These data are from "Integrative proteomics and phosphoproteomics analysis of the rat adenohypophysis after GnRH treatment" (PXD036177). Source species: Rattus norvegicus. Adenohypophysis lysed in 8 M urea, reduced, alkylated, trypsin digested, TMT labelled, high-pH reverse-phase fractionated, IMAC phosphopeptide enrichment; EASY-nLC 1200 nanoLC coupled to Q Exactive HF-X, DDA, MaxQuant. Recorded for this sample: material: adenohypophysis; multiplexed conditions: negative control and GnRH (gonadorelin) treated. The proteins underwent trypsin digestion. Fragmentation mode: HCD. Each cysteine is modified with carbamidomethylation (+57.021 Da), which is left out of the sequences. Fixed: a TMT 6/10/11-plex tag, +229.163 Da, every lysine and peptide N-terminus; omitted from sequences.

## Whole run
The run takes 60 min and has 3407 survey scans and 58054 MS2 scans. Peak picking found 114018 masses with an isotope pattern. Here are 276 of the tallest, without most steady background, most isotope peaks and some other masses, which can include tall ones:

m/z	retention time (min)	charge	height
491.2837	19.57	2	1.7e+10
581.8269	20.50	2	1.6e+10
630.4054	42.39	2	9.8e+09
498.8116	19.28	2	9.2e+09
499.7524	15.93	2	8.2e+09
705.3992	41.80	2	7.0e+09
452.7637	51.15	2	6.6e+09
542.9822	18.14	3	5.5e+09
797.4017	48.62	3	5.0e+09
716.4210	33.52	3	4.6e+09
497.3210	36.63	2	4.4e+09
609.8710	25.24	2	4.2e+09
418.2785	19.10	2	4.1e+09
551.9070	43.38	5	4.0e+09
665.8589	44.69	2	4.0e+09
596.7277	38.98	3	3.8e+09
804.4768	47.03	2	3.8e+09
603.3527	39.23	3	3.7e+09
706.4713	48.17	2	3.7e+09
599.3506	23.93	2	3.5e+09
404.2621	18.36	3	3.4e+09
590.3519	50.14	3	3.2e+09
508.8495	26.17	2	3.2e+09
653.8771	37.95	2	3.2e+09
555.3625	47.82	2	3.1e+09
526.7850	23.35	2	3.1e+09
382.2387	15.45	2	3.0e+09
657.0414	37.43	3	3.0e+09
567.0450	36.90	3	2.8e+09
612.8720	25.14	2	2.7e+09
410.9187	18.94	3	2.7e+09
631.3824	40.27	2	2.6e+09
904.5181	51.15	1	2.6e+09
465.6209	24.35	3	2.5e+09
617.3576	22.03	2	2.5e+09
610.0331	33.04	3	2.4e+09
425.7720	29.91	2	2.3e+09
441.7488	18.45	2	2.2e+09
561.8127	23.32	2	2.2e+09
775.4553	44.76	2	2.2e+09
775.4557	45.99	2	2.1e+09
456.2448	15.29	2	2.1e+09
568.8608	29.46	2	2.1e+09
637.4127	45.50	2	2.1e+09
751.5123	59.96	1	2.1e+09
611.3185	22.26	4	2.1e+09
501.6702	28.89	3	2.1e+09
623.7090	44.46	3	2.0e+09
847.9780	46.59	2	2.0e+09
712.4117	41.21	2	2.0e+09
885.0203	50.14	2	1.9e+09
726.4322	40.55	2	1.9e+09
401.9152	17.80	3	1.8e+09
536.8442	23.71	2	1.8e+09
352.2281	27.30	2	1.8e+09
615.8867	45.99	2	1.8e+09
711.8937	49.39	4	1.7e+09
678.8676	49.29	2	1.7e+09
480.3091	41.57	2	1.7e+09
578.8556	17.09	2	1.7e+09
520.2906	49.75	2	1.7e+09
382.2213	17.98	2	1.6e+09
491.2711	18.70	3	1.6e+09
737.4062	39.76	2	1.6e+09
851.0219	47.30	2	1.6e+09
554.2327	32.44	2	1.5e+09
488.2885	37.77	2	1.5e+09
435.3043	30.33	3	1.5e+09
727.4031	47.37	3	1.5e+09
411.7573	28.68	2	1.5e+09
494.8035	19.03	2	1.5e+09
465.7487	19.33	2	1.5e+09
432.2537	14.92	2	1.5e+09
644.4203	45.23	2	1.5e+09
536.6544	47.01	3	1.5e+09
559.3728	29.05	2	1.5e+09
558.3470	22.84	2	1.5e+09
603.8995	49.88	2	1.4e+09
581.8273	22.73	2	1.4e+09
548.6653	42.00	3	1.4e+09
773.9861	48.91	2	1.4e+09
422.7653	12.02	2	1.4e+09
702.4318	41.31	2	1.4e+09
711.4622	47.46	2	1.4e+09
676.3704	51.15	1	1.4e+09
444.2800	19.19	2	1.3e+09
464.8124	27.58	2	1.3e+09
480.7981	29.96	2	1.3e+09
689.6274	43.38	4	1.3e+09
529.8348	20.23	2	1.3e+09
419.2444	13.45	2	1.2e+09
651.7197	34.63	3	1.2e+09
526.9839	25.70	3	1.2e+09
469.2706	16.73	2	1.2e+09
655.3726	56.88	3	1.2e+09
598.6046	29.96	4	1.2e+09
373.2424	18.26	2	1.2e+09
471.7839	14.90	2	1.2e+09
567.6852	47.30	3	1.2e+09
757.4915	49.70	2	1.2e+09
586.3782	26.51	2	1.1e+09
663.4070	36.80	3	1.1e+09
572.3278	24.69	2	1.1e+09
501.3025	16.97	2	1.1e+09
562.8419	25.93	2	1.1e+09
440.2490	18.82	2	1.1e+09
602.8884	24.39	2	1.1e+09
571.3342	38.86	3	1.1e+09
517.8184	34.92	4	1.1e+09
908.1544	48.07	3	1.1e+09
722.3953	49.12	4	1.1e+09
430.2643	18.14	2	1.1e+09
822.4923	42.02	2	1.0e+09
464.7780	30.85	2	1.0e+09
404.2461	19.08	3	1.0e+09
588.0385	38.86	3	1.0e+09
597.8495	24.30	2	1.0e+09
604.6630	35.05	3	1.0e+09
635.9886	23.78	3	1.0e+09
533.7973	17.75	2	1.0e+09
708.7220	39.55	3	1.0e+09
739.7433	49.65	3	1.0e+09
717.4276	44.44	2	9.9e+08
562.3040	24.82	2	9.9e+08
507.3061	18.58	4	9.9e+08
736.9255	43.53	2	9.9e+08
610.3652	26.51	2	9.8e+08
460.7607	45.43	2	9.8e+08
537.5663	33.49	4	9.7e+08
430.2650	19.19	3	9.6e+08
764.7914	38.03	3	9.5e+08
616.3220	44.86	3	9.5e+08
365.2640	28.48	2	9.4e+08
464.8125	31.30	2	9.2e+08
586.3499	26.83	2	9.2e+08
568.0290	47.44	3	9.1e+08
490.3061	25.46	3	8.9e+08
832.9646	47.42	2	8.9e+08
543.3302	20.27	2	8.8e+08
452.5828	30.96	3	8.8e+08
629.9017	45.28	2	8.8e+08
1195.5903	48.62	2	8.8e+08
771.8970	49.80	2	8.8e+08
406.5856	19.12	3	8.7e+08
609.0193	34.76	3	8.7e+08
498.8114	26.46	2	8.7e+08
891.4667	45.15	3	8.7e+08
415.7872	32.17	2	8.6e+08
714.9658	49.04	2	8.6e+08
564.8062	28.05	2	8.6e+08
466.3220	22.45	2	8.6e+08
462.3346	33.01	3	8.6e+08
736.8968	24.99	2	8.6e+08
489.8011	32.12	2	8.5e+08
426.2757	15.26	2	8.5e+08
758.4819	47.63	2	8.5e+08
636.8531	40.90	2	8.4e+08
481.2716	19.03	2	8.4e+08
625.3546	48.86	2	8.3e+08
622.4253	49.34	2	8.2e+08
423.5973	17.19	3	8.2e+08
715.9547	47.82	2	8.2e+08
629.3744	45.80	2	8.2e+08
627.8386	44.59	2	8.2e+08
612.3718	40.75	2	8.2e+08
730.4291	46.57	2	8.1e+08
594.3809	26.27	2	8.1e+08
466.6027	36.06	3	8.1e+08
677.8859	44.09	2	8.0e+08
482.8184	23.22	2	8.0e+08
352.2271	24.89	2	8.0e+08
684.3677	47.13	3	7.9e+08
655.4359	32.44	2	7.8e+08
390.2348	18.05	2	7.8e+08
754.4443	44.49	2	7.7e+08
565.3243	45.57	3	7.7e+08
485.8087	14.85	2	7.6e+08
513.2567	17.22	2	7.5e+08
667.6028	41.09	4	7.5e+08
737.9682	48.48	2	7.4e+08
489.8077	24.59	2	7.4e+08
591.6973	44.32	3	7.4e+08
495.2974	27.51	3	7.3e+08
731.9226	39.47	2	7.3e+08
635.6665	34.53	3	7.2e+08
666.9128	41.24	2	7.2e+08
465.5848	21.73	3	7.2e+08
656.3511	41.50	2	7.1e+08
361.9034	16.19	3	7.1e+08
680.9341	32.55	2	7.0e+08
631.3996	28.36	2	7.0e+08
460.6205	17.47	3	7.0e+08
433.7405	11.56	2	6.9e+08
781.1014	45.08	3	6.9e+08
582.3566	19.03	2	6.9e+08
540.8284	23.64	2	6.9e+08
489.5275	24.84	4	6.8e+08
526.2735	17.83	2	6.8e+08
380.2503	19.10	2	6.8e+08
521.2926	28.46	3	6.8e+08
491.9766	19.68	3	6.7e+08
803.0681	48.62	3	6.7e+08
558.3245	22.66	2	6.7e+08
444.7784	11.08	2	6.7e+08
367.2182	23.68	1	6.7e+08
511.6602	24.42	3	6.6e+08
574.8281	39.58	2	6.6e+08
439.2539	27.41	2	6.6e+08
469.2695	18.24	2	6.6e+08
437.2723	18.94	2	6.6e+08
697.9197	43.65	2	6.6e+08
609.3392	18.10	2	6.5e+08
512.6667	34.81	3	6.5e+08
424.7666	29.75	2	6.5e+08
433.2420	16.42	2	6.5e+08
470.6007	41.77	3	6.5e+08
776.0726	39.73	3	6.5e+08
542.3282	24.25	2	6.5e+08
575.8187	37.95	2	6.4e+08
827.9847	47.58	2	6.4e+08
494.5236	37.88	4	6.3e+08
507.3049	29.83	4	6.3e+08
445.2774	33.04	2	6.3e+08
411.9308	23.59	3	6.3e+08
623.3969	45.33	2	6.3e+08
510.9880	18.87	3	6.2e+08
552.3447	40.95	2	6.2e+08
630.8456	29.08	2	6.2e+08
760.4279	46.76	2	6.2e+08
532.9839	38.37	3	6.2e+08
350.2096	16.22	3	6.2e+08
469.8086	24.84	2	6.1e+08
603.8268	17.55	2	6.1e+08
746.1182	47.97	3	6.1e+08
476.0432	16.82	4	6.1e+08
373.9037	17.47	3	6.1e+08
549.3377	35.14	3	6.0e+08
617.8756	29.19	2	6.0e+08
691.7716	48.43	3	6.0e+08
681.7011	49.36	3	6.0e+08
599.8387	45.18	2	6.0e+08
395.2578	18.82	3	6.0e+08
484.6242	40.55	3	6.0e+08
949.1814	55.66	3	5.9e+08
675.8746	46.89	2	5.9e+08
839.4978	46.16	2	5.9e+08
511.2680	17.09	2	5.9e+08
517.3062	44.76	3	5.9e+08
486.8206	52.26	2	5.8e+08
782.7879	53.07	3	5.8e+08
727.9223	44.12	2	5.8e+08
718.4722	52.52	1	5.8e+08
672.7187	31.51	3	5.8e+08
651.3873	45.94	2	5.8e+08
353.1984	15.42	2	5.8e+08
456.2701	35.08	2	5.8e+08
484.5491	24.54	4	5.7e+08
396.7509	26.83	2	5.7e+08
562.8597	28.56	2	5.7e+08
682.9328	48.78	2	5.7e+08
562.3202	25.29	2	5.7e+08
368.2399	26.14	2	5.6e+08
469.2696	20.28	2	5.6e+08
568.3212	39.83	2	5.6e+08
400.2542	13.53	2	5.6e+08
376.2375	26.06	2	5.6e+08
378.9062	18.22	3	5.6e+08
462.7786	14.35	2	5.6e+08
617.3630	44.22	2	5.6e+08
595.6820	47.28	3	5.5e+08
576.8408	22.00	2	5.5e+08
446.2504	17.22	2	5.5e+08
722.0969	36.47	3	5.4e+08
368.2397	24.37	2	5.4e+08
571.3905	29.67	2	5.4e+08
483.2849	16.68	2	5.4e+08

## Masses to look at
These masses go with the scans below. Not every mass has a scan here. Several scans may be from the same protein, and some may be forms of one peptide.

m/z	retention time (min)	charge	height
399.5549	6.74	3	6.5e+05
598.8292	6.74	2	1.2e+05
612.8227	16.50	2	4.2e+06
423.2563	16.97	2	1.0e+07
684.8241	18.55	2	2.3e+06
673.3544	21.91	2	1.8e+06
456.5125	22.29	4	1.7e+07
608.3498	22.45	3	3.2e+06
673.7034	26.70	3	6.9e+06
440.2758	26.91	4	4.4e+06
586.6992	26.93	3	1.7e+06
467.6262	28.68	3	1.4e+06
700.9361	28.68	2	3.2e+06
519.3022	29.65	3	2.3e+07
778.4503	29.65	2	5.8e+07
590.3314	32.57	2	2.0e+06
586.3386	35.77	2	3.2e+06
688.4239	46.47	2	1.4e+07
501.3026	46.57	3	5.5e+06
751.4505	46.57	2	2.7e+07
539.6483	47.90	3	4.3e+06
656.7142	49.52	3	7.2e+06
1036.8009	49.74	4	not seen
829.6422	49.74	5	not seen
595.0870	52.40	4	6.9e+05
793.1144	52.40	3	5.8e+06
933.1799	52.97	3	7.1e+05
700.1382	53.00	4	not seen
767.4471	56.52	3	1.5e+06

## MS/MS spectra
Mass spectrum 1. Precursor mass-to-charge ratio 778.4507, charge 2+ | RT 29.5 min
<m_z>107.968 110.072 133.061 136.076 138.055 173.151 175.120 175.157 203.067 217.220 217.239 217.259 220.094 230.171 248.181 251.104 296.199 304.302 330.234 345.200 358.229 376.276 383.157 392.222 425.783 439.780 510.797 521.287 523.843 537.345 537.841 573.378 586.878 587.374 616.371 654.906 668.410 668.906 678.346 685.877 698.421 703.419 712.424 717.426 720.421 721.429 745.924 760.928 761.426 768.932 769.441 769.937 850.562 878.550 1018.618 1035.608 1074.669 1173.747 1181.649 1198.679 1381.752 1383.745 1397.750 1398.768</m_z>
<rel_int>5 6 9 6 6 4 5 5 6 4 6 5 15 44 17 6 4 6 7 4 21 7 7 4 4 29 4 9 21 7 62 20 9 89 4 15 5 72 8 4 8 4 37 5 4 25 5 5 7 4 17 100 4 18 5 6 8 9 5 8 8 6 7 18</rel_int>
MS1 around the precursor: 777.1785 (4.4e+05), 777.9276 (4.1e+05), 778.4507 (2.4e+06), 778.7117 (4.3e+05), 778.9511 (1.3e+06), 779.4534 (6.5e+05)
Proposed peptides:
1. QYKPVVYSN (very high, 99%)
From: Isoform Alpha-2 of Guanine nucleotide-binding protein G(o) subunit alpha (Gnao1, P59215-2) (or a close relative)
Ions assigned: 133.061: y(1), 136.076: imm Y, 203.067: y(2)-NH3, 220.094: y(2), 230.171: whole tag, 251.104: internal YS, 296.199: internal PVV, 330.234: a(1), 358.229: b(1), 383.157: y(3), 537.841: b(5) 2+, 587.374: b(6) 2+, 668.906: b(7) 2+, 678.346: y(6), 703.419: b(8)-H2O 2+, 712.424: b(8) 2+, 769.441: precursor-H2O 2+, 769.937: precursor-NH3 2+, 850.562: a(3), 878.550: b(3), 1035.608: y(7), 1074.669: b(5), 1173.747: b(6), 1181.649: y(8)-NH3, 1198.679: y(8)

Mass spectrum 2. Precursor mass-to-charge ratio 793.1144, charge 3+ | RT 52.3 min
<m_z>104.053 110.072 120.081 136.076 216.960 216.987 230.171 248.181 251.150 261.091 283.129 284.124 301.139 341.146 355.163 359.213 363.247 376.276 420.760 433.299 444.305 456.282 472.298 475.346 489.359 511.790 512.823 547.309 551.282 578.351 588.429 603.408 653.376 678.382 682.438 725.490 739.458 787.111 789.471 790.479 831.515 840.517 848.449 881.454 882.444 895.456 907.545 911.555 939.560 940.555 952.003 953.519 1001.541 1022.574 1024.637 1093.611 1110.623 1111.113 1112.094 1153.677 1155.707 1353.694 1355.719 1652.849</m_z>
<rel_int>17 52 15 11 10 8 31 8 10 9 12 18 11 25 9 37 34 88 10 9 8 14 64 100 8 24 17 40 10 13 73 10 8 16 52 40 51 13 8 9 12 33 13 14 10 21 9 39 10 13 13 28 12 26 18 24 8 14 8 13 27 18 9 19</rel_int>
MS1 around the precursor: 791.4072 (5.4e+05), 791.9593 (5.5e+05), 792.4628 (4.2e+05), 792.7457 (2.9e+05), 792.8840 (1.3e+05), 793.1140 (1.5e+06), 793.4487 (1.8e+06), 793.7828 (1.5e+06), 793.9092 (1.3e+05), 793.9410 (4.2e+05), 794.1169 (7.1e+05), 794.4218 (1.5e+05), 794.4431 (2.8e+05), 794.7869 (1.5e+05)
Proposed peptides:
1. ELPLGPADAMELADHLVK (very high, 99%)
From: Integrator complex subunit 1 (Ints1, F1M8D7)
Ions assigned: 104.053: imm M, 110.072: imm H, 230.171: whole tag, 251.150: internal HL, 261.091: internal ME, 284.124: internal PAD, 341.146: internal GPAD, 355.163: internal PADA, 359.213: b(1), 363.247: y(4) 2+, 376.276: y(1), 420.760: y(5) 2+, 444.305: a(2), 456.282: y(6) 2+, 472.298: b(2), 475.346: y(2), 512.823: y(7) 2+, 551.282: internal PLGPAD, 588.429: y(3), 678.382: y(10) 2+, 682.438: b(4), 725.490: y(4), 739.458: b(5), 787.111: precursor-H2O 3+, 840.517: y(5), 848.449: y(14) 2+, 895.456: b(15) 2+, 907.545: b(7), 911.555: y(6), 952.003: b(16) 2+, 953.519: y(16) 2+, 1001.541: b(17) 2+, 1022.574: b(8), 1024.637: y(7), 1093.611: b(9), 1153.677: y(8), 1353.694: b(11), 1652.849: b(14)

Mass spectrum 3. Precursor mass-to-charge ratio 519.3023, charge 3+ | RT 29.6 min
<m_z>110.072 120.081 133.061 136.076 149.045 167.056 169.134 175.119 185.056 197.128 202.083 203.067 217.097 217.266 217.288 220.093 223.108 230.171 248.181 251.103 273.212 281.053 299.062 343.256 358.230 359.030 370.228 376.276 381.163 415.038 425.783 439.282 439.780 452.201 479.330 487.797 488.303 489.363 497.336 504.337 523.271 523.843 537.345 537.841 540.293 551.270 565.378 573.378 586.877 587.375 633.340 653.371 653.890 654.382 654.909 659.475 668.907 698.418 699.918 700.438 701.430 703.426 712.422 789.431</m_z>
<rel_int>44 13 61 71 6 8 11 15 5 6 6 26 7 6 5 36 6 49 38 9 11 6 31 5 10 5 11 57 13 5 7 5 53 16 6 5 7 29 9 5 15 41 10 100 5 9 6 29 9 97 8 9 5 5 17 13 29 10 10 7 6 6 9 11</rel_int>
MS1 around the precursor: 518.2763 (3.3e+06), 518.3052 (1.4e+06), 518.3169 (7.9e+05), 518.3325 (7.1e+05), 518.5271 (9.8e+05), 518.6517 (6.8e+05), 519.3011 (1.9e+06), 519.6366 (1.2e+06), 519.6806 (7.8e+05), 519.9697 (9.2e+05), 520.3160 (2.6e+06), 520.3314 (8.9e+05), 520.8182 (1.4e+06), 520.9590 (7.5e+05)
Same neutral mass as scan 1, in a different charge state and at about the same time. Shared peaks include that scan's b(1), b(5) 2+, b(6) 2+, b(7) 2+, b(8) 2+, y(1) and y(2).
Proposed peptides:
1. QYKPVVYSN (very high, 99%)
From: Isoform Alpha-2 of Guanine nucleotide-binding protein G(o) subunit alpha (Gnao1, P59215-2) (or a close relative)
Ions assigned: 133.061: y(1), 136.076: imm Y, 169.134: internal PV-CO, 197.128: internal PV, 202.083: y(2)-H2O, 203.067: y(2)-NH3, 220.093: y(2), 223.108: internal YS-CO, 230.171: whole tag, 251.103: internal YS, 358.230: b(1), 439.780: b(3) 2+, 488.303: b(4) 2+, 537.841: b(5) 2+, 587.375: b(6) 2+, 668.907: b(7) 2+, 712.422: b(8) 2+

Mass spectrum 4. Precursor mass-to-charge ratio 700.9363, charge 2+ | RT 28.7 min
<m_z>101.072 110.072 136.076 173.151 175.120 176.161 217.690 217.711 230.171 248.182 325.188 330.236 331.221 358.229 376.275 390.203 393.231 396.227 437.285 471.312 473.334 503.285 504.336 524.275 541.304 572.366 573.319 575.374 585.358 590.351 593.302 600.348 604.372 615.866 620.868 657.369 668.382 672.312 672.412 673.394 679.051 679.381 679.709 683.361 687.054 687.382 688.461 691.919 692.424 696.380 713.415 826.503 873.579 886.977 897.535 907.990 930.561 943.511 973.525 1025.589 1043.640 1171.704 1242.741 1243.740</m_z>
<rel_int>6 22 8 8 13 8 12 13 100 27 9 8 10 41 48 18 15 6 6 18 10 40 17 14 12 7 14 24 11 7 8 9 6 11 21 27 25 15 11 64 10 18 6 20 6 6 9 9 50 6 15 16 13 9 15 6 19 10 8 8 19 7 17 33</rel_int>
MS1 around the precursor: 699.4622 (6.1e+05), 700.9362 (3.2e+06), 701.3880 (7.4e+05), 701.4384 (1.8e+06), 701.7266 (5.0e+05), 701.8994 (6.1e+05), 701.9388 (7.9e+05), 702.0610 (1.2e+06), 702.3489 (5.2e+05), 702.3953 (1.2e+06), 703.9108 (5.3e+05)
Proposed peptides:
1. QINQLAQK (very high, 99%)
From: CASP2 and RIPK1 domain containing adaptor with death domain (Cradd, A0ABK0LEC5)
Ions assigned: 101.072: imm Q, 230.171: whole tag, 330.236: a(1), 358.229: b(1), 376.275: y(1), 471.312: b(2), 504.336: y(2), 575.374: y(3), 585.358: b(3), 688.461: y(4), 692.424: precursor-NH3 2+, 696.380: b(4)-NH3, 713.415: b(4), 826.503: b(5), 897.535: b(6), 930.561: y(6), 1025.589: b(7), 1043.640: y(7)

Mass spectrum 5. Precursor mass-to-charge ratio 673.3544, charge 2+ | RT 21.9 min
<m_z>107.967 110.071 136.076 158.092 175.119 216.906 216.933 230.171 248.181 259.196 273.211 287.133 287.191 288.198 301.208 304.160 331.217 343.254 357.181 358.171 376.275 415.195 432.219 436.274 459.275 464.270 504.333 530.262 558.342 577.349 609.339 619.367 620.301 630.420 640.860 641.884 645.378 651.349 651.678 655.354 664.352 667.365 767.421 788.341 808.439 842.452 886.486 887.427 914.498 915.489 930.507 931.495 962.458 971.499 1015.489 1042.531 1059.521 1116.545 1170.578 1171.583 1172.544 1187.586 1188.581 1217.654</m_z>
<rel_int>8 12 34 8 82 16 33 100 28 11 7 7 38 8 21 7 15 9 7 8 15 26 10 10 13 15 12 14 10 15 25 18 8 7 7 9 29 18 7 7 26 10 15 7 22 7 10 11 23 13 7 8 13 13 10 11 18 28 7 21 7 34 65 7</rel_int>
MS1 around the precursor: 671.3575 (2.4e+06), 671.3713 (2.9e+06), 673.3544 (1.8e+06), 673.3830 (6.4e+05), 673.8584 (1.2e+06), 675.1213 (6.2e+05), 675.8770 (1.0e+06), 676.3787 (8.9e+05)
Proposed peptides:
1. TQVSYYAER (very high, 99%)
From: Inositol polyphosphate-4-phosphatase type I A (Inpp4a, Q62784)
Ions assigned: 136.076: imm Y, 158.092: y(1)-NH3, 175.119: y(1), 230.171: whole tag, 287.133: y(2)-NH3, 304.160: y(2), 331.217: b(1), 358.171: y(3)-NH3, 459.275: b(2), 558.342: b(3), 645.378: b(4), 664.352: precursor-H2O 2+, 808.439: b(5), 887.427: y(7), 971.499: b(6), 1015.489: y(8), 1042.531: b(7), 1171.583: b(8)

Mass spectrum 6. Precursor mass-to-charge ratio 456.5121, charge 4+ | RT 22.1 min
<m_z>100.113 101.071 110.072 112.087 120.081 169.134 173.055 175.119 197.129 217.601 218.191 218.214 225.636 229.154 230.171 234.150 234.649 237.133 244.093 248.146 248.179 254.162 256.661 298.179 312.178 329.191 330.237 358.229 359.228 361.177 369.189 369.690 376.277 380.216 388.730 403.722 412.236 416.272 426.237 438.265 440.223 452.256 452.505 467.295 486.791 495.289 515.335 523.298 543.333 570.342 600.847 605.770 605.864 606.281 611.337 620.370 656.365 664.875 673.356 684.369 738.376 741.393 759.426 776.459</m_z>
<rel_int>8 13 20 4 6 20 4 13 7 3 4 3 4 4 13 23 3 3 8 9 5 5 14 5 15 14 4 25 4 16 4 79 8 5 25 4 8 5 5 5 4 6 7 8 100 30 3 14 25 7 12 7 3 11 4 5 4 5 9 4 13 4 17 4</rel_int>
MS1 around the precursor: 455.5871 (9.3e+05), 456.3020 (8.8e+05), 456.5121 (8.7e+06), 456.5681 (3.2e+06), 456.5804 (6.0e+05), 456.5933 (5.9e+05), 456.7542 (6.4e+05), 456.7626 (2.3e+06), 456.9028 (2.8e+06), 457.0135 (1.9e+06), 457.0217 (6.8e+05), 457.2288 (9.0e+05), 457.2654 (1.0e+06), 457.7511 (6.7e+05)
Proposed peptides:
1. QHQDIPVPRPPGPR (very high, 99%)
From: Protein sel-1 homolog 1 (Sel1l, Q80Z70)
Ions assigned: 101.071: imm Q, 110.072: imm H, 112.087: imm R-NH3, 169.134: internal PV-CO, 175.119: y(1), 197.129: internal PV, 230.171: whole tag, 244.093: internal QD, 248.146: b(2) 2+, 254.162: y(2)-H2O, 312.178: b(3) 2+, 329.191: y(3), 330.237: a(1), 358.229: b(1), 361.177: b(4)-NH3 2+, 369.690: b(4) 2+, 380.216: y(7)-NH3 2+, 388.730: y(7) 2+, 426.237: b(5) 2+, 438.265: y(8) 2+, 452.256: precursor-NH3 4+, 452.505: precursor-NH3 4+ iso1, 467.295: a(2), 486.791: y(9) 2+, 495.289: b(2), 523.298: y(5), 543.333: y(10) 2+, 600.847: y(11) 2+, 656.365: y(12)-NH3 2+, 664.875: y(12) 2+, 738.376: b(4), 759.426: y(7)-NH3, 776.459: y(7)

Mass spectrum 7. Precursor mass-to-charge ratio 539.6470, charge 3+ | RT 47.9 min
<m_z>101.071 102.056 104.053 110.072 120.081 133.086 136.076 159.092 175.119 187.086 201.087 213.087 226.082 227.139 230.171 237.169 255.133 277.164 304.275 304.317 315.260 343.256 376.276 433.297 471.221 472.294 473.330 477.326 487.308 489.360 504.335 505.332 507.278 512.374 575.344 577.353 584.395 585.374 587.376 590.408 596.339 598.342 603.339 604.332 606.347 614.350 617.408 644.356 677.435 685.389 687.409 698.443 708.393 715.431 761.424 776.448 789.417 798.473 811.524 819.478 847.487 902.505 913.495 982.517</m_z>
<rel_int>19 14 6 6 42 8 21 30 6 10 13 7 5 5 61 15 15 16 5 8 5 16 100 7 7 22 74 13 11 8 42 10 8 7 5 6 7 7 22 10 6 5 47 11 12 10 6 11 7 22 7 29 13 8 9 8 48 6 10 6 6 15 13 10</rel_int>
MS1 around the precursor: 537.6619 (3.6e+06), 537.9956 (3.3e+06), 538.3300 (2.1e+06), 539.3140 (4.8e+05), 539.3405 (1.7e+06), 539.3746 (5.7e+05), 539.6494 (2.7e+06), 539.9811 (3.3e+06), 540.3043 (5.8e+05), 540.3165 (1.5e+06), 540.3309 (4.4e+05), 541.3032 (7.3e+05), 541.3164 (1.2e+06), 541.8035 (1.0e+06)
Proposed peptides:
1. LEMWLQNPK (very high, 99%)
From: Integrator complex subunit 1 (Ints1, F1M8D7)
Ions assigned: 101.071: imm Q, 102.056: imm E, 104.053: imm M, 159.092: imm W, 230.171: whole tag, 237.169: y(2) 2+, 315.260: a(1), 343.256: b(1), 376.276: y(1), 472.294: b(2), 473.330: y(2), 575.344: a(3), 587.376: y(3), 603.339: b(3), 715.431: y(4), 761.424: a(4), 789.417: b(4), 902.505: b(5)

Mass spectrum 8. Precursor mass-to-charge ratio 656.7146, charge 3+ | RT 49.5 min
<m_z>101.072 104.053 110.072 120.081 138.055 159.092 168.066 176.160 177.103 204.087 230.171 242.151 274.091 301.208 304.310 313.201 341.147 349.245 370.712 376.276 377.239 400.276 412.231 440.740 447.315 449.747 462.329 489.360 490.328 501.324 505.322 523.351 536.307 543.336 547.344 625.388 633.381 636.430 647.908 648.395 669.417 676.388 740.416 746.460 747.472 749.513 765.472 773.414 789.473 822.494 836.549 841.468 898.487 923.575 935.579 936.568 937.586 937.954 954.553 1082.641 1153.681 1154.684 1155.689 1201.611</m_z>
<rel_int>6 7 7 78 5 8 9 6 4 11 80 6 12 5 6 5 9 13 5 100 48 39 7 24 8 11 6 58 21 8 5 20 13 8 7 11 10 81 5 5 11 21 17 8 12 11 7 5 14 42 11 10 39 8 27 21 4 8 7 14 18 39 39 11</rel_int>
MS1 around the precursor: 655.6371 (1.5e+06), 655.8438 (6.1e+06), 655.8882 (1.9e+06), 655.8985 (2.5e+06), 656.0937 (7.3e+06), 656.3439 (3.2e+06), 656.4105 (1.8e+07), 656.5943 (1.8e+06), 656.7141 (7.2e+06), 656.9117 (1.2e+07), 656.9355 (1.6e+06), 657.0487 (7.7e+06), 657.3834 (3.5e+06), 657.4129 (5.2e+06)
Proposed peptides:
1. AVPQDTGFSSLFLK (very high, 99%)
From: Integrator complex subunit 1 (Ints1, F1M8D7)
Ions assigned: 101.072: imm Q, 120.081: imm F, 230.171: whole tag, 301.208: b(1), 341.147: internal PQD, 376.276: y(1), 400.276: b(2), 489.360: y(2), 625.388: b(4), 636.430: y(3), 740.416: b(5), 749.513: y(4), 836.549: y(5), 841.468: b(6), 898.487: b(7), 923.575: y(6), 1201.611: b(10)-H2O

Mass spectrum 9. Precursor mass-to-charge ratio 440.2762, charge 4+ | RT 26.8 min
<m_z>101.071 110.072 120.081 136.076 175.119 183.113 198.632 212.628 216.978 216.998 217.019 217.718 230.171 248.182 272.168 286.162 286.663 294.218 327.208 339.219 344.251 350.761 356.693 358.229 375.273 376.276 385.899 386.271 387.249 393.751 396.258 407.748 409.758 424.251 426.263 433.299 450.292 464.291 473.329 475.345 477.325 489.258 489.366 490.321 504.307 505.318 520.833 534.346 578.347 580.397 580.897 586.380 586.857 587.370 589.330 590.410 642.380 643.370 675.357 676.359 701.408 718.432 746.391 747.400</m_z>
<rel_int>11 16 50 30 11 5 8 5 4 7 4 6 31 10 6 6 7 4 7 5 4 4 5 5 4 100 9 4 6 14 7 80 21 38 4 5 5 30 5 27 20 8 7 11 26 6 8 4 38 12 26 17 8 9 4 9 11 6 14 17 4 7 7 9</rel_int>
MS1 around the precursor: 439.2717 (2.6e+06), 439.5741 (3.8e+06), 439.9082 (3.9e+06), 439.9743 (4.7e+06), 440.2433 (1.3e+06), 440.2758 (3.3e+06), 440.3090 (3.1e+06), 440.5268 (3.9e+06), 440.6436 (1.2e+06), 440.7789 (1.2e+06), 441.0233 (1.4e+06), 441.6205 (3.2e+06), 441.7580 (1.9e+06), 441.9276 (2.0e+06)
Proposed peptides:
1. RPPPHILDQVK (very high, 99%)
From: Integrator complex subunit 1 (Ints1, F1M8D7)
Ions assigned: 101.071: imm Q, 110.072: imm H, 230.171: whole tag, 272.168: b(5) 3+, 339.219: b(4) 2+, 376.276: y(1), 385.899: b(8) 3+, 386.271: b(1), 407.748: b(5) 2+, 464.291: b(6) 2+, 475.345: y(2), 520.833: b(7) 2+, 578.347: b(8) 2+, 586.380: y(3)-NH3, 642.380: b(9) 2+, 701.408: y(4)-NH3, 718.432: y(4)

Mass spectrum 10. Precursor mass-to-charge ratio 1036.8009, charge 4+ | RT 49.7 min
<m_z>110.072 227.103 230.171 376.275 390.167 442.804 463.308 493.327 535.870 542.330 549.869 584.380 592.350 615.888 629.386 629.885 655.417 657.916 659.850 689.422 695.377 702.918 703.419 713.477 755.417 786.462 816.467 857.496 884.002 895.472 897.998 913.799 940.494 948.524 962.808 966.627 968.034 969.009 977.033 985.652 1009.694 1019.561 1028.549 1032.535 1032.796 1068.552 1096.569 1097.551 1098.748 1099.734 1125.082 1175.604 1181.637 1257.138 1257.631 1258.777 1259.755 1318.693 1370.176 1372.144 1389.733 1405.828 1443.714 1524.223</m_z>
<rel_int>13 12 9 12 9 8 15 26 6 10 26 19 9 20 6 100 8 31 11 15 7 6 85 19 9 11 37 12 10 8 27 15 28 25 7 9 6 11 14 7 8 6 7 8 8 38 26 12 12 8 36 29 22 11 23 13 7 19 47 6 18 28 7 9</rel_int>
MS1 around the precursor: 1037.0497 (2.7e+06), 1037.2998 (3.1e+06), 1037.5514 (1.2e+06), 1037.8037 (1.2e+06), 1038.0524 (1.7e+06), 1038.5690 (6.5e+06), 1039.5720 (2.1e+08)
Proposed peptides:
1. KSPLTICFPEYTGPSAFTEAVAHIQGQYESK (very high, 99%)
From: Isoform Alpha-2 of Guanine nucleotide-binding protein G(o) subunit alpha (Gnao1, P59215-2)
Ions assigned: 110.072: imm H, 227.103: internal PE, 230.171: whole tag, 376.275: y(1), 390.167: internal PEY, 442.804: b(4) 2+, 463.308: y(2), 493.327: b(5) 2+, 549.869: b(6) 2+, 592.350: y(3), 629.885: b(7) 2+, 659.850: y(9) 2+, 695.377: y(10) 2+, 703.419: b(8) 2+, 755.417: y(4), 816.467: b(10) 2+, 895.472: y(14) 2+, 897.998: b(11) 2+, 913.799: y(23) 3+, 940.494: y(6), 948.524: b(12) 2+, 962.808: y(24) 3+, 968.034: b(13)-H2O 2+, 969.009: y(15) 2+, 977.033: b(13) 2+, 985.652: b(5), 1032.535: precursor-NH3 4+, 1068.552: y(7), 1096.569: y(18) 2+, 1098.748: b(6), 1125.082: y(19) 2+, 1175.604: y(20) 2+, 1181.637: y(8), 1257.138: y(21) 2+, 1257.631: y(21) 2+ iso1, 1258.777: b(7), 1318.693: y(9), 1370.176: y(23) 2+, 1389.733: y(10), 1405.828: b(8), 1443.714: y(24) 2+

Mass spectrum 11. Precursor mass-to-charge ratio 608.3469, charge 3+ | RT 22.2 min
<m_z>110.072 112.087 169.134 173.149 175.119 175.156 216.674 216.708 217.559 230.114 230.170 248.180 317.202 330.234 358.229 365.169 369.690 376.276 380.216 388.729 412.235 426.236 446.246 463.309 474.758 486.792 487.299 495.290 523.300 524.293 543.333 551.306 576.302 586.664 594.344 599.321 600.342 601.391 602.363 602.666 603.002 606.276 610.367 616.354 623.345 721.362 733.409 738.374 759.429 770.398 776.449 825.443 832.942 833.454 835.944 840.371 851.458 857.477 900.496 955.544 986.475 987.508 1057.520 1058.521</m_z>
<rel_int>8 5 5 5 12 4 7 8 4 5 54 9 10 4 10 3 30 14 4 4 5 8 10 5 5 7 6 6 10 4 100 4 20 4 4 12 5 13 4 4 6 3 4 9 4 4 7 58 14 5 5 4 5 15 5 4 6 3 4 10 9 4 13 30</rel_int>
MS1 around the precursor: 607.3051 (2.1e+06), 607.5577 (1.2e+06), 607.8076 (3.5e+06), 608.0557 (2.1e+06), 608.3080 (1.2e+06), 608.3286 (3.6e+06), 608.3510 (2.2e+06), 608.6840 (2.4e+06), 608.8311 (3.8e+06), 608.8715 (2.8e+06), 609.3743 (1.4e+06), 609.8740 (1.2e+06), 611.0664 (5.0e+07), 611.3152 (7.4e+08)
Same neutral mass as scan 6, at another charge and at about the same time. Recurring here: scan 6's b(4) 2+, b(5) 2+, y(1), y(5), y(7), y(7) 2+, y(9) 2+ and y(10) 2+.
Proposed peptides:
1. QHQDIPVPRPPGPR (very high, 99%)
From: Protein sel-1 homolog 1 (Sel1l, Q80Z70)
Ions assigned: 110.072: imm H, 112.087: imm R-NH3, 175.119: y(1), 230.170: whole tag, 330.234: a(1), 358.229: b(1), 369.690: b(4) 2+, 380.216: y(7)-NH3 2+, 388.729: y(7) 2+, 426.236: b(5) 2+, 474.758: b(6) 2+, 486.792: y(9) 2+, 495.290: b(2), 523.300: y(5), 524.293: b(7) 2+, 543.333: y(10) 2+, 602.666: precursor-NH3 3+, 603.002: precursor-NH3 3+ iso1, 623.345: b(3), 733.409: y(13) 2+, 738.374: b(4), 759.429: y(7)-NH3, 776.449: y(7), 833.454: b(5)-H2O, 851.458: b(5), 955.544: y(9)-NH3

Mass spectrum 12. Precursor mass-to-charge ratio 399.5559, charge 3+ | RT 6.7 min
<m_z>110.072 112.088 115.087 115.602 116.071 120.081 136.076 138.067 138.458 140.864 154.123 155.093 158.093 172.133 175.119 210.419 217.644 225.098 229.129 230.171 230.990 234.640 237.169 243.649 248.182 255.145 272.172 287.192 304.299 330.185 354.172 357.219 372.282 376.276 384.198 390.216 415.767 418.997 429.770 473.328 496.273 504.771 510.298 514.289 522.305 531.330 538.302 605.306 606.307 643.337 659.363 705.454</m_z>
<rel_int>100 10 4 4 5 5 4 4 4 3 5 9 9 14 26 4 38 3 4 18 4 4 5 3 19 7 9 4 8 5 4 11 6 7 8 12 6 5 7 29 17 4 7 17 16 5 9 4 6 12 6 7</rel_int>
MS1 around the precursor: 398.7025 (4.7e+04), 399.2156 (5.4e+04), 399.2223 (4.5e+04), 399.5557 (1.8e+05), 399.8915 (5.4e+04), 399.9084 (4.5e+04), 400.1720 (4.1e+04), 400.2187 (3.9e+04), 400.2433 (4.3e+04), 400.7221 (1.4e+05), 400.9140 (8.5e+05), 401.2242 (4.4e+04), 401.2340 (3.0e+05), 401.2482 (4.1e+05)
Proposed peptides:
1. GNHHALYR (high, 90%)
From: Protein S100-A8 (S100a8, P50115)
Ions assigned: 110.072: imm H, 112.088: imm R-NH3, 136.076: imm Y, 158.093: y(1)-NH3, 175.119: y(1), 230.171: whole tag, 287.192: b(1), 330.185: y(5) 2+, 510.298: a(3), 522.305: y(4), 659.363: y(5)

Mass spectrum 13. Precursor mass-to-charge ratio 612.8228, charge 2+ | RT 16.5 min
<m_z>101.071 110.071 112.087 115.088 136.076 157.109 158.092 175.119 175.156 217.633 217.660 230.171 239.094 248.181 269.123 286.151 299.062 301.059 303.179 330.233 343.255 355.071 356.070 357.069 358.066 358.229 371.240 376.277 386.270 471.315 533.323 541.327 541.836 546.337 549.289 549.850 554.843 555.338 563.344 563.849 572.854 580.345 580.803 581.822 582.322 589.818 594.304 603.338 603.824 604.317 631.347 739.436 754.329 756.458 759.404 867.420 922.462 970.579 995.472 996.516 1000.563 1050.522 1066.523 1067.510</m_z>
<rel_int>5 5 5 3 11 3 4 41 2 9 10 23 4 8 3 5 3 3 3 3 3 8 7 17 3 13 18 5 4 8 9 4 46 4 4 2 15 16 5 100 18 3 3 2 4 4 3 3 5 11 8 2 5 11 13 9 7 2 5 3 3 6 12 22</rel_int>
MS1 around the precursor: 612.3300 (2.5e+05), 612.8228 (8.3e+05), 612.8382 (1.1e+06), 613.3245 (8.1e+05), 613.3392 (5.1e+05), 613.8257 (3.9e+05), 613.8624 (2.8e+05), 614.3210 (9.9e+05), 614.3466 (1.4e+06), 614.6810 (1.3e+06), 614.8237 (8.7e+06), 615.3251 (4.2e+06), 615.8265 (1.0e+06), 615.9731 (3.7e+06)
Proposed peptides:
1. QLCQYQR (very high, 99%)
From: Integrator complex subunit 1 (Ints1, F1M8D7)
Ions assigned: 101.071: imm Q, 112.087: imm R-NH3, 136.076: imm Y, 157.109: y(1)-H2O, 158.092: y(1)-NH3, 175.119: y(1), 230.171: whole tag, 286.151: y(2)-NH3, 303.179: y(2), 330.233: a(1), 358.229: b(1), 471.315: b(2), 594.304: y(4), 603.338: a(3), 603.824: precursor-H2O 2+, 604.317: precursor-NH3 2+, 631.347: b(3), 754.329: y(5), 759.404: b(4), 867.420: y(6), 922.462: b(5), 1050.522: b(6)

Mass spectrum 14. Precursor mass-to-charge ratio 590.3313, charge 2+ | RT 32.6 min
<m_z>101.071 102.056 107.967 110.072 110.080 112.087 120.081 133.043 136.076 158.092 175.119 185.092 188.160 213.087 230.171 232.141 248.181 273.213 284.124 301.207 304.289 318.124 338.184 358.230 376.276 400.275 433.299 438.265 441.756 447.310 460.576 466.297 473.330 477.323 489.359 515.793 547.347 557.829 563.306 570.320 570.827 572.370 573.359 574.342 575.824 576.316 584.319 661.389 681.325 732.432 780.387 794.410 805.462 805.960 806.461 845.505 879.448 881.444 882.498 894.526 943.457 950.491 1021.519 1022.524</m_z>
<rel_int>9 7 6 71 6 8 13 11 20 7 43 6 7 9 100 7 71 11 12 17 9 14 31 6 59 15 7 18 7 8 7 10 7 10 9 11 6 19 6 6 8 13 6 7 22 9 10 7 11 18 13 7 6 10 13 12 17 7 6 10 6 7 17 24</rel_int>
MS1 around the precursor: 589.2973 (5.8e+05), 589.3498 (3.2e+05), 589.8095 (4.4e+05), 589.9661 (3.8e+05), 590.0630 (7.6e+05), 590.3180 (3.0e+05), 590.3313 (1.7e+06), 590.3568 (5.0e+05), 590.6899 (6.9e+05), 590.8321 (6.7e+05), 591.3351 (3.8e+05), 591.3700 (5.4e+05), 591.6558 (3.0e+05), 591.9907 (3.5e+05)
Proposed peptides:
1. AVFGGAICR (very high, 99%)
From: Inositol polyphosphate-4-phosphatase type I A (Inpp4a, Q62784)
Ions assigned: 112.087: imm R-NH3, 120.081: imm F, 133.043: imm C(cam), 158.092: y(1)-NH3, 175.119: y(1), 230.171: whole tag, 273.213: a(1), 301.207: b(1), 318.124: y(2)-NH3, 400.275: b(2), 547.347: b(3), 661.389: b(5), 732.432: b(6), 780.387: y(7), 845.505: b(7), 879.448: y(8)

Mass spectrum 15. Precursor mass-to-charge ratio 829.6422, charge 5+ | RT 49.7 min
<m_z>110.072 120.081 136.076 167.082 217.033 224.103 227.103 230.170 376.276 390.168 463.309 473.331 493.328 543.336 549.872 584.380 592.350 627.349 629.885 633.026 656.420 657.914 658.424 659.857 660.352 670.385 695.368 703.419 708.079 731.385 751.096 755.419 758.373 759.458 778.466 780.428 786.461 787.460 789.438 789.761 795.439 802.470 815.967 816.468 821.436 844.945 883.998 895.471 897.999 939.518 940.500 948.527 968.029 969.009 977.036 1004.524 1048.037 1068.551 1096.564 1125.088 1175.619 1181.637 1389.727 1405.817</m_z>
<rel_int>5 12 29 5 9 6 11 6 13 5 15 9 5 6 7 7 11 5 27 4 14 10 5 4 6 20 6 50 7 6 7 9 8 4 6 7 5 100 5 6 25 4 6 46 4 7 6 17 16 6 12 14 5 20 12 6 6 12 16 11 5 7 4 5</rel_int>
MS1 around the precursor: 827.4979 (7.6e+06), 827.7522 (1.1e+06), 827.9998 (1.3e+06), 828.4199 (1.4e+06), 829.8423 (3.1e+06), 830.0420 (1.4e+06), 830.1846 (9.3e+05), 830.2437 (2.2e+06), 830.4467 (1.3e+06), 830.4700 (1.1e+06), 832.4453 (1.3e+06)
Same neutral mass as scan 10, at another charge and at about the same time. The peaks in common include that scan's y(9) 2+, y(10), y(10) 2+, y(14) 2+, y(15) 2+, y(18) 2+, y(19) 2+ and y(20) 2+.
Proposed peptides:
1. KSPLTICFPEYTGPSAFTEAVAHIQGQYESK (very high, 99%)
From: Isoform Alpha-2 of Guanine nucleotide-binding protein G(o) subunit alpha (Gnao1, P59215-2)
Ions assigned: 110.072: imm H, 120.081: imm F, 136.076: imm Y, 227.103: internal PE, 230.170: whole tag, 376.276: y(1), 390.168: internal PEY, 463.309: y(2), 493.328: b(5) 2+, 549.872: b(6) 2+, 592.350: y(3), 629.885: b(7) 2+, 659.857: y(9) 2+, 660.352: y(9) 2+ iso1, 695.368: y(10) 2+, 703.419: b(8) 2+, 731.385: y(18) 3+, 755.419: y(4), 780.428: y(12) 2+, 816.468: b(10) 2+, 844.945: y(13) 2+, 895.471: y(14) 2+, 897.999: b(11) 2+, 939.518: b(12)-H2O 2+, 940.500: y(6), 948.527: b(12) 2+, 968.029: b(13)-H2O 2+, 969.009: y(15) 2+, 977.036: b(13) 2+, 1004.524: y(16) 2+, 1048.037: y(17) 2+, 1068.551: y(7), 1096.564: y(18) 2+, 1125.088: y(19) 2+, 1175.619: y(20) 2+, 1181.637: y(8), 1389.727: y(10), 1405.817: b(8)

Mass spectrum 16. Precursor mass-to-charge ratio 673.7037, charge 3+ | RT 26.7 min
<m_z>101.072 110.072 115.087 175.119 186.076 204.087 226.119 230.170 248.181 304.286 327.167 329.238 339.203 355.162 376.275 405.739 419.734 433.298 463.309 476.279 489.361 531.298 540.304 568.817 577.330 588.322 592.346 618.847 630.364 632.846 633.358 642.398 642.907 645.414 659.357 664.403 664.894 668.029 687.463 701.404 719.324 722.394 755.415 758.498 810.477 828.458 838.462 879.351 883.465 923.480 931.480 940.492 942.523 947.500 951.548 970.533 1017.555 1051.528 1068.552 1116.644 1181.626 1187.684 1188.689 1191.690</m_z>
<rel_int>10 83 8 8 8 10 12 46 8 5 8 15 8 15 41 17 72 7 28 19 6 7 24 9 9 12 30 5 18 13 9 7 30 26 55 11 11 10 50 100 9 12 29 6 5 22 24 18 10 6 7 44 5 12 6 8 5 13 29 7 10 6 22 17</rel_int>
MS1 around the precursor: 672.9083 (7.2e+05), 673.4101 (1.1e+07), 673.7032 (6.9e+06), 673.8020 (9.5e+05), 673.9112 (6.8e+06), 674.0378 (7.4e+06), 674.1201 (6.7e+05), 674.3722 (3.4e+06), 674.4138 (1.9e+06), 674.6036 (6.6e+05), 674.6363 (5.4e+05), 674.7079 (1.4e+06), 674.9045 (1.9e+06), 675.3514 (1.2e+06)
Against scan 10, the neutral mass is about 2125.09 Da lighter. Shared peaks include that scan's y(1), y(2), y(3), y(4), y(6), y(7) and y(8).
Proposed peptides:
1. TEAVAHIQGQYESK (very high, 99%)
From: Isoform Alpha-2 of Guanine nucleotide-binding protein G(o) subunit alpha (Gnao1, P59215-2)
Ions assigned: 101.072: imm Q, 110.072: imm H, 230.170: whole tag, 376.275: y(1), 419.734: b(6) 2+, 463.309: y(2), 476.279: b(7) 2+, 531.298: b(3), 540.304: b(8) 2+, 568.817: b(9) 2+, 592.346: y(3), 630.364: b(4), 632.846: b(10) 2+, 668.029: precursor-NH3 3+, 701.404: b(5), 755.415: y(4), 838.462: b(6), 883.465: y(5), 940.492: y(6), 951.548: b(7), 1051.528: y(7)-NH3, 1068.552: y(7), 1181.626: y(8)

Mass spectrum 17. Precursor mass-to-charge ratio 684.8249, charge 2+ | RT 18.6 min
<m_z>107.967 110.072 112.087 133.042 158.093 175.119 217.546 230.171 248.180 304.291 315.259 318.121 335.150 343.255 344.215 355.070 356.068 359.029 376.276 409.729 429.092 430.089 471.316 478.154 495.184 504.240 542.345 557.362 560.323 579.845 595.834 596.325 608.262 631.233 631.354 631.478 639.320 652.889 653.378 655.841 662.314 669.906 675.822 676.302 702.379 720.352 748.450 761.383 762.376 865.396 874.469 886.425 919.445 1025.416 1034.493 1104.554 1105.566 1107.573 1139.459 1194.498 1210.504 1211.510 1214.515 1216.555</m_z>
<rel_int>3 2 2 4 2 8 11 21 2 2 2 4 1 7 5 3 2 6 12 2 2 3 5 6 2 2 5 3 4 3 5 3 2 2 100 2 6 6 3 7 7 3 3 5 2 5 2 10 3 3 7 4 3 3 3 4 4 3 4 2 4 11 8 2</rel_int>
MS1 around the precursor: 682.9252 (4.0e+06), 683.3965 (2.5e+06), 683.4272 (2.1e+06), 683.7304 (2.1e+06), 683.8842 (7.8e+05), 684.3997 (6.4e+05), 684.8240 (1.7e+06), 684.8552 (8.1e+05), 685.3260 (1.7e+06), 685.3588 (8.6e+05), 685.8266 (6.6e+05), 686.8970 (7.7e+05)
Proposed peptides:
1. NCSAVLCCR (very high, 99%)
From: Phospholipid-transporting ATPase (Atp11a, D4A7K5)
Ions assigned: 112.087: imm R-NH3, 133.042: imm C(cam), 158.093: y(1)-NH3, 175.119: y(1), 230.171: whole tag, 318.121: y(2)-NH3, 335.150: y(2), 344.215: b(1), 478.154: y(3)-NH3, 495.184: y(3), 504.240: b(2), 608.262: y(4), 662.314: b(4), 675.822: precursor-H2O 2+, 676.302: precursor-NH3 2+, 761.383: b(5), 865.396: y(7), 874.469: b(6), 1025.416: y(8), 1034.493: b(7)

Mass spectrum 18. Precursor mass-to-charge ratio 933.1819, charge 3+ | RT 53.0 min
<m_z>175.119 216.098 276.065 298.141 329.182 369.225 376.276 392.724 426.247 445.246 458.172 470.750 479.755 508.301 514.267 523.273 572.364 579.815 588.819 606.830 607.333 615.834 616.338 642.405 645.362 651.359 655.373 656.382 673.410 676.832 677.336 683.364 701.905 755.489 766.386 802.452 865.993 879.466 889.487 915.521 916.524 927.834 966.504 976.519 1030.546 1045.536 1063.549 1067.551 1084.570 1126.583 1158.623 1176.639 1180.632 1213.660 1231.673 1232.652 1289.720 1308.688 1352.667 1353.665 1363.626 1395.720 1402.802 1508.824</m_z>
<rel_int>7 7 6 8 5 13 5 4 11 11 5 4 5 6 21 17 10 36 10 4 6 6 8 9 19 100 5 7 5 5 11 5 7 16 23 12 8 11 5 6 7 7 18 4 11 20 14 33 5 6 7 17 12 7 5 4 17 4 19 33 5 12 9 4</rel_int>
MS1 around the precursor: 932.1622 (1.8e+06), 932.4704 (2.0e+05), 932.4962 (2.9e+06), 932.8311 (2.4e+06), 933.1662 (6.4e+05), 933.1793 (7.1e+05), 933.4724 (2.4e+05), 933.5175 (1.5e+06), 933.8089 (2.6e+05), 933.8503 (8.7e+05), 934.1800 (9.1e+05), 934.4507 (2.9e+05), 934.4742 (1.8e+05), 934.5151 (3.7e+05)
Proposed peptides:
1. QTITESSSLLLSQLTSLDPQGPPR (very high, 99%)
From: Integrator complex subunit 1 (Ints1, F1M8D7)
Ions assigned: 175.119: y(1), 216.098: internal SQ, 329.182: internal LSQ, 369.225: y(3), 426.247: y(4), 572.364: b(3), 651.359: y(6), 656.382: b(4)-NH3, 673.410: b(4), 766.386: y(7), 802.452: b(5), 879.466: y(8), 889.487: b(6), 966.504: y(9), 976.519: b(7), 1045.536: b(8)-H2O, 1063.549: b(8), 1067.551: y(10), 1158.623: b(9)-H2O, 1176.639: b(9), 1180.632: y(11), 1289.720: b(10), 1308.688: y(12), 1395.720: y(13), 1402.802: b(11), 1508.824: y(14)
Likely interfering peptide: IEGLLCDVTLVPGDGEEIFPVHR (3+), giving 508.301: y(4), 642.405: b(4), 655.373: y(5), 755.489: b(5), 915.521: b(6), 1030.546: b(7), 1352.667: y(12)

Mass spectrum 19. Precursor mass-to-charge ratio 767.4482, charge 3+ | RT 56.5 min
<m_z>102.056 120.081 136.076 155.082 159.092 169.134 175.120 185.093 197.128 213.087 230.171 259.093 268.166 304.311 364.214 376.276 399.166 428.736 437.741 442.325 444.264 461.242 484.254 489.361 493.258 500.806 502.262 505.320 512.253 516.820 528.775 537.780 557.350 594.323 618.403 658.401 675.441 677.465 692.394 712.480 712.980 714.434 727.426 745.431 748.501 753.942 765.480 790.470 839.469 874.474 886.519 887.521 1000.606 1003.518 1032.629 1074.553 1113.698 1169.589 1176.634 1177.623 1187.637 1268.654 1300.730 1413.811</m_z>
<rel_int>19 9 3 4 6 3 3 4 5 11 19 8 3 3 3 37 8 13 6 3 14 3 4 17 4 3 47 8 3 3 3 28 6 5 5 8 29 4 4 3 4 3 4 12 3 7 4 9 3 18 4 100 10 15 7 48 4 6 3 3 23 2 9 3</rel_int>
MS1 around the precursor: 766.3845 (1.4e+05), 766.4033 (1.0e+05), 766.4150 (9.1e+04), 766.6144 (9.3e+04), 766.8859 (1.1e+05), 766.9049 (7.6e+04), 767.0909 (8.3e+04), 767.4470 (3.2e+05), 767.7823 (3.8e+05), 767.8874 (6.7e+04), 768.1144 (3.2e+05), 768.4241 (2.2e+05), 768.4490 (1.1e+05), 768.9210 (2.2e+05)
Proposed peptides:
1. LVDTSEEALLLPDWLK (very high, 99%)
From: Integrator complex subunit 1 (Ints1, F1M8D7)
Ions assigned: 102.056: imm E, 159.092: imm W, 185.093: internal PD-CO, 213.087: internal PD, 230.171: whole tag, 259.093: internal EE, 376.276: y(1), 399.166: internal PDW, 442.325: b(2), 444.264: y(5) 2+, 489.361: y(2), 500.806: y(6) 2+, 512.253: internal LPDW, 557.350: b(3), 658.401: b(4), 675.441: y(3), 727.426: b(5)-H2O, 745.431: b(5), 790.470: y(4), 874.474: b(6), 887.521: y(5), 1000.606: y(6), 1003.518: b(7), 1074.553: b(8), 1113.698: y(7), 1187.637: b(9), 1300.730: b(10), 1413.811: b(11)

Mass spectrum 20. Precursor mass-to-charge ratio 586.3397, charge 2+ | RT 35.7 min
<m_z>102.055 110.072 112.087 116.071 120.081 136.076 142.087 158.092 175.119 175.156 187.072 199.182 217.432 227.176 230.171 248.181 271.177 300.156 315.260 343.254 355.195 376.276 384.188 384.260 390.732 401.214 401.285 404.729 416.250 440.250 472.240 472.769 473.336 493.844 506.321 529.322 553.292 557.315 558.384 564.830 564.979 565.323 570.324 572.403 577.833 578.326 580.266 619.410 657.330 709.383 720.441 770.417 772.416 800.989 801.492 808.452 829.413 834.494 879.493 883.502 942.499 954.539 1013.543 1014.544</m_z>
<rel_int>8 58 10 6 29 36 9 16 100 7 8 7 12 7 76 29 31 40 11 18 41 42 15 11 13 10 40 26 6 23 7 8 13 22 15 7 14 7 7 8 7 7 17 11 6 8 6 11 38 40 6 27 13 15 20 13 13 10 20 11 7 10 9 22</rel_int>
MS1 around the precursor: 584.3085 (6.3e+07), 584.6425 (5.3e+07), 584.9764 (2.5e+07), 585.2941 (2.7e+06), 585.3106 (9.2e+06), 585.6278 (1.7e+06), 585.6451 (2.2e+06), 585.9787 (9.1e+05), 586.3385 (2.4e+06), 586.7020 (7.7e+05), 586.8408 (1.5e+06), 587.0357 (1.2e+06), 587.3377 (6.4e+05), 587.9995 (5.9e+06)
Proposed peptides:
1. LYITNYR (moderate, 80%)
2. something unlisted (very low, 20%)
From: Myotubularin (Mtm1, Q6AXQ4), if the peptide is right
Ions assigned: 112.087: imm R-NH3, 136.076: imm Y, 158.092: y(1)-NH3, 175.119: y(1), 230.171: whole tag, 315.260: a(1), 343.254: b(1), 506.321: b(2), 577.833: precursor-NH3 2+, 619.410: b(3), 720.441: b(4), 829.413: y(6), 834.494: b(5)

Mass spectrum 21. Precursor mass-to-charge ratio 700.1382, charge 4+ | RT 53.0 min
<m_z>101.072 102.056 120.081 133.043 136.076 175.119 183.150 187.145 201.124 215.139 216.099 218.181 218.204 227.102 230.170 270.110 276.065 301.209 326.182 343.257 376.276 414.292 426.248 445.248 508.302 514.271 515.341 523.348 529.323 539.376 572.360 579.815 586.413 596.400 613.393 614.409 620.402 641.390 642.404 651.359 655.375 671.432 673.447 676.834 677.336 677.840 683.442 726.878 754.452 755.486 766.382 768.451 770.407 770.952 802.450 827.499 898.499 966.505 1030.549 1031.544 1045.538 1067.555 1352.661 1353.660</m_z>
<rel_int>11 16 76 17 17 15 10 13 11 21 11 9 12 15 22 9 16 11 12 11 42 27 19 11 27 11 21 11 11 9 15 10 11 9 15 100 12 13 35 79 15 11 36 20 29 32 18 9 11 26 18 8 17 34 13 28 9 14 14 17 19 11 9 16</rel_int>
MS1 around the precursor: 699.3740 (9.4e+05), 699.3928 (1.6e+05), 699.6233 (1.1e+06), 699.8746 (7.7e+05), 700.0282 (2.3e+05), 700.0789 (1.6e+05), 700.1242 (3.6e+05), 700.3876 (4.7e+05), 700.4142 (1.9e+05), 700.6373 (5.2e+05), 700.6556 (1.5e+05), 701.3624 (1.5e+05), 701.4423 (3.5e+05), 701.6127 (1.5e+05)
Same neutral mass as scan 18, in a different charge state and at about the same time. Recurring here: that scan's b(3), b(5), y(1), y(4), y(6), y(7), y(9) and y(10).
Proposed peptides:
1. QTITESSSLLLSQLTSLDPQGPPR (high, 90%)
From: Integrator complex subunit 1 (Ints1, F1M8D7)
Ions assigned: 101.072: imm Q, 102.056: imm E, 175.119: y(1), 230.170: whole tag, 326.182: y(6) 2+, 426.248: y(4), 572.360: b(3), 651.359: y(6), 766.382: y(7), 802.450: b(5), 966.505: y(9), 1045.538: b(8)-H2O, 1067.555: y(10)
Likely interfering peptide: IEGLLCDVTLVPGDGEEIFPVHR (4+), giving 508.302: y(4), 529.323: b(3), 642.404: b(4), 755.486: b(5), 768.451: y(6), 1030.549: b(7), 1352.661: y(12)

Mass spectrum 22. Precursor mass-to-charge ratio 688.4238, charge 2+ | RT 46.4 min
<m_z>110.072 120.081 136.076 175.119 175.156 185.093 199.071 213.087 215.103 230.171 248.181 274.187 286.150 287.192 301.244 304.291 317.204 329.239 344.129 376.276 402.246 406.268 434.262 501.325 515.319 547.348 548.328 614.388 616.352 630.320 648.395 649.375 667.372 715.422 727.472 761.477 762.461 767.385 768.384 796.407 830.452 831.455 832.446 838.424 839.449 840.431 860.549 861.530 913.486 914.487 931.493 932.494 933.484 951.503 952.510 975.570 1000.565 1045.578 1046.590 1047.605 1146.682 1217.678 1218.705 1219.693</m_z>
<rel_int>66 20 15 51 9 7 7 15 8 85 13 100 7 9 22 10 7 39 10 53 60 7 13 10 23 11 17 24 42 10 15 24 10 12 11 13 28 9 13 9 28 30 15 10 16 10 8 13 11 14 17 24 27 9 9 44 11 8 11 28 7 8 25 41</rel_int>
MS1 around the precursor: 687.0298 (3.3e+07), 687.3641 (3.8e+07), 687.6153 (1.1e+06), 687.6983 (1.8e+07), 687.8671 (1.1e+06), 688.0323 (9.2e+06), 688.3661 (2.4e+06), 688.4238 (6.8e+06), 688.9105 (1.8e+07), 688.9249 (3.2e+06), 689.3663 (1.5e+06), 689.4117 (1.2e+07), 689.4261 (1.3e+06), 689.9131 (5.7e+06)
Proposed peptides:
1. VWVLTGDK (very high, 99%)
From: Phospholipid-transporting ATPase (Atp11a, D4A7K5)
Ions assigned: 230.171: whole tag, 301.244: a(1), 329.239: b(1), 376.276: y(1), 515.319: b(2), 548.328: y(3), 614.388: b(3), 649.375: y(4), 727.472: b(4), 762.461: y(5), 861.530: y(6), 1000.565: b(7), 1047.605: y(7)
Likely interfering peptide: GFITIVDVQR (2+), giving 175.119: y(1), 402.246: y(3), 434.262: b(2), 547.348: b(3), 648.395: b(4), 761.477: b(5), 860.549: b(6), 975.570: b(7)

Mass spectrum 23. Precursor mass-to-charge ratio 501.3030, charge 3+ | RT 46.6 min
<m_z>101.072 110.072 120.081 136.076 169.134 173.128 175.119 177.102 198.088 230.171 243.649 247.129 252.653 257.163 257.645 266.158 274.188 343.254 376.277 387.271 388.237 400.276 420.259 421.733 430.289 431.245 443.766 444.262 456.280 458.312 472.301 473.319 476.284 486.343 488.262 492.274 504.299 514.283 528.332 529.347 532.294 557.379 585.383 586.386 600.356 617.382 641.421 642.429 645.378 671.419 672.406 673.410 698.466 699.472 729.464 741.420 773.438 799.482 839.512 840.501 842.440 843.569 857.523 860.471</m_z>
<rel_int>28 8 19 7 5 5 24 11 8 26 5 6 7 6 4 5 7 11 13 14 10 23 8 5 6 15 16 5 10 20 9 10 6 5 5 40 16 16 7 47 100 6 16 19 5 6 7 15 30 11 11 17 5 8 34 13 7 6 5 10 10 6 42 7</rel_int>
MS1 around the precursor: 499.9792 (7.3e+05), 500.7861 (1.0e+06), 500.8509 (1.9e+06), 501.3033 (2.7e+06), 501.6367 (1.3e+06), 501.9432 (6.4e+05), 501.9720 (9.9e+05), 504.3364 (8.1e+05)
Proposed peptides:
1. SNTIQSLAAIVR (very high, 99%)
From: Isoform Alpha-2 of Guanine nucleotide-binding protein G(o) subunit alpha (Gnao1, P59215-2) (or a close relative)
Ions assigned: 101.072: imm Q, 175.119: y(1), 230.171: whole tag, 257.163: y(2)-NH3, 274.188: y(2), 387.271: y(3), 420.259: y(8)-H2O 2+, 431.245: b(2), 458.312: y(4), 504.299: a(3), 514.283: b(3)-H2O, 529.347: y(5), 532.294: b(3), 617.382: a(4), 642.429: y(6), 645.378: b(4), 729.464: y(7), 773.438: b(5), 839.512: y(8)-H2O, 840.501: y(8)-NH3, 857.523: y(8), 860.471: b(6)

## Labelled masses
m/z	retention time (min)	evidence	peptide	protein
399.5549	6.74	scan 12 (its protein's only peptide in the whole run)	GNHHALYR	S100a8 (rests on one peptide)
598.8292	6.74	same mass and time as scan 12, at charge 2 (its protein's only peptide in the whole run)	GNHHALYR	S100a8 (rests on one peptide)
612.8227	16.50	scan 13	QLCQYQR	Ints1
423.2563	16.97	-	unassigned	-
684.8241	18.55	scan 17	NCSAVLCCR	Atp11a
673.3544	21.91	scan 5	TQVSYYAER	Inpp4a
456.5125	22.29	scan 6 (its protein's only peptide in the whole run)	QHQDIPVPRPPGPR	Sel1l (rests on one peptide)
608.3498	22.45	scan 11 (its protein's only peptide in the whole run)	QHQDIPVPRPPGPR	Sel1l (rests on one peptide)
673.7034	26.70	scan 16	TEAVAHIQGQYESK	Gnao1
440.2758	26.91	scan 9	RPPPHILDQVK	Ints1
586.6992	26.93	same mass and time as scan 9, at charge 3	RPPPHILDQVK	Ints1
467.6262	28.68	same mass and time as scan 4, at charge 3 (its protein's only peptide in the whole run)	QINQLAQK	Cradd (rests on one peptide)
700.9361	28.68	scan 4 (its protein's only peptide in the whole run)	QINQLAQK	Cradd (rests on one peptide)
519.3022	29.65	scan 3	QYKPVVYSN	Gnao1 (or a close relative)
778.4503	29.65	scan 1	QYKPVVYSN	Gnao1 (or a close relative)
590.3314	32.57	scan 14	AVFGGAICR	Inpp4a
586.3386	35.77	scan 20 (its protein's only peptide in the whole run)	LYITNYR (uncertain)	Mtm1, if the peptide is right (rests on one peptide)
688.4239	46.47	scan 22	VWVLTGDK	Atp11a
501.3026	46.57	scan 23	SNTIQSLAAIVR	Gnao1 (or a close relative)
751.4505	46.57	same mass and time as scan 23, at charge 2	SNTIQSLAAIVR	Gnao1 (or a close relative)
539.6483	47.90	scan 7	LEMWLQNPK	Ints1
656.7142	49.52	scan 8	AVPQDTGFSSLFLK	Ints1
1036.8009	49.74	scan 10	KSPLTICFPEYTGPSAFTEAVAHIQGQYESK	Gnao1
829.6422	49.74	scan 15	KSPLTICFPEYTGPSAFTEAVAHIQGQYESK	Gnao1
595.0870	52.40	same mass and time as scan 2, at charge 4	ELPLGPADAMELADHLVK	Ints1
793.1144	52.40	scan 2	ELPLGPADAMELADHLVK	Ints1
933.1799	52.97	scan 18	QTITESSSLLLSQLTSLDPQGPPR	Ints1
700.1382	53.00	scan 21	QTITESSSLLLSQLTSLDPQGPPR	Ints1
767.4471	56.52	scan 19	LVDTSEEALLLPDWLK	Ints1

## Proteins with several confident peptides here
- Scans 1, 3, 10, 15, 16 and 23: 4 peptides of Isoform Alpha-2 of Guanine nucleotide-binding protein G(o) subunit alpha (Gnao1, P59215-2). These scans cover residues 68-86 and 281-311 of its 354 residues. 2 of the peptides could also come from a close relative.
- Scans 2, 7, 8, 9, 13, 18, 19 and 21: 7 peptides of Integrator complex subunit 1 (Ints1, F1M8D7). These scans cover residues 400-408, 693-710, 849-883, 1234-1249 and 1467-1487 of its 2221 residues.
- Scans 5 and 14: 2 peptides of Inositol polyphosphate-4-phosphatase type I A (Inpp4a, Q62784). These scans cover residues 223-231 and 424-432 of its 939 residues.
- Scans 17 and 22: 2 peptides of Phospholipid-transporting ATPase (Atp11a, D4A7K5). These scans cover residues 685-692 and 793-801 of its 1187 residues.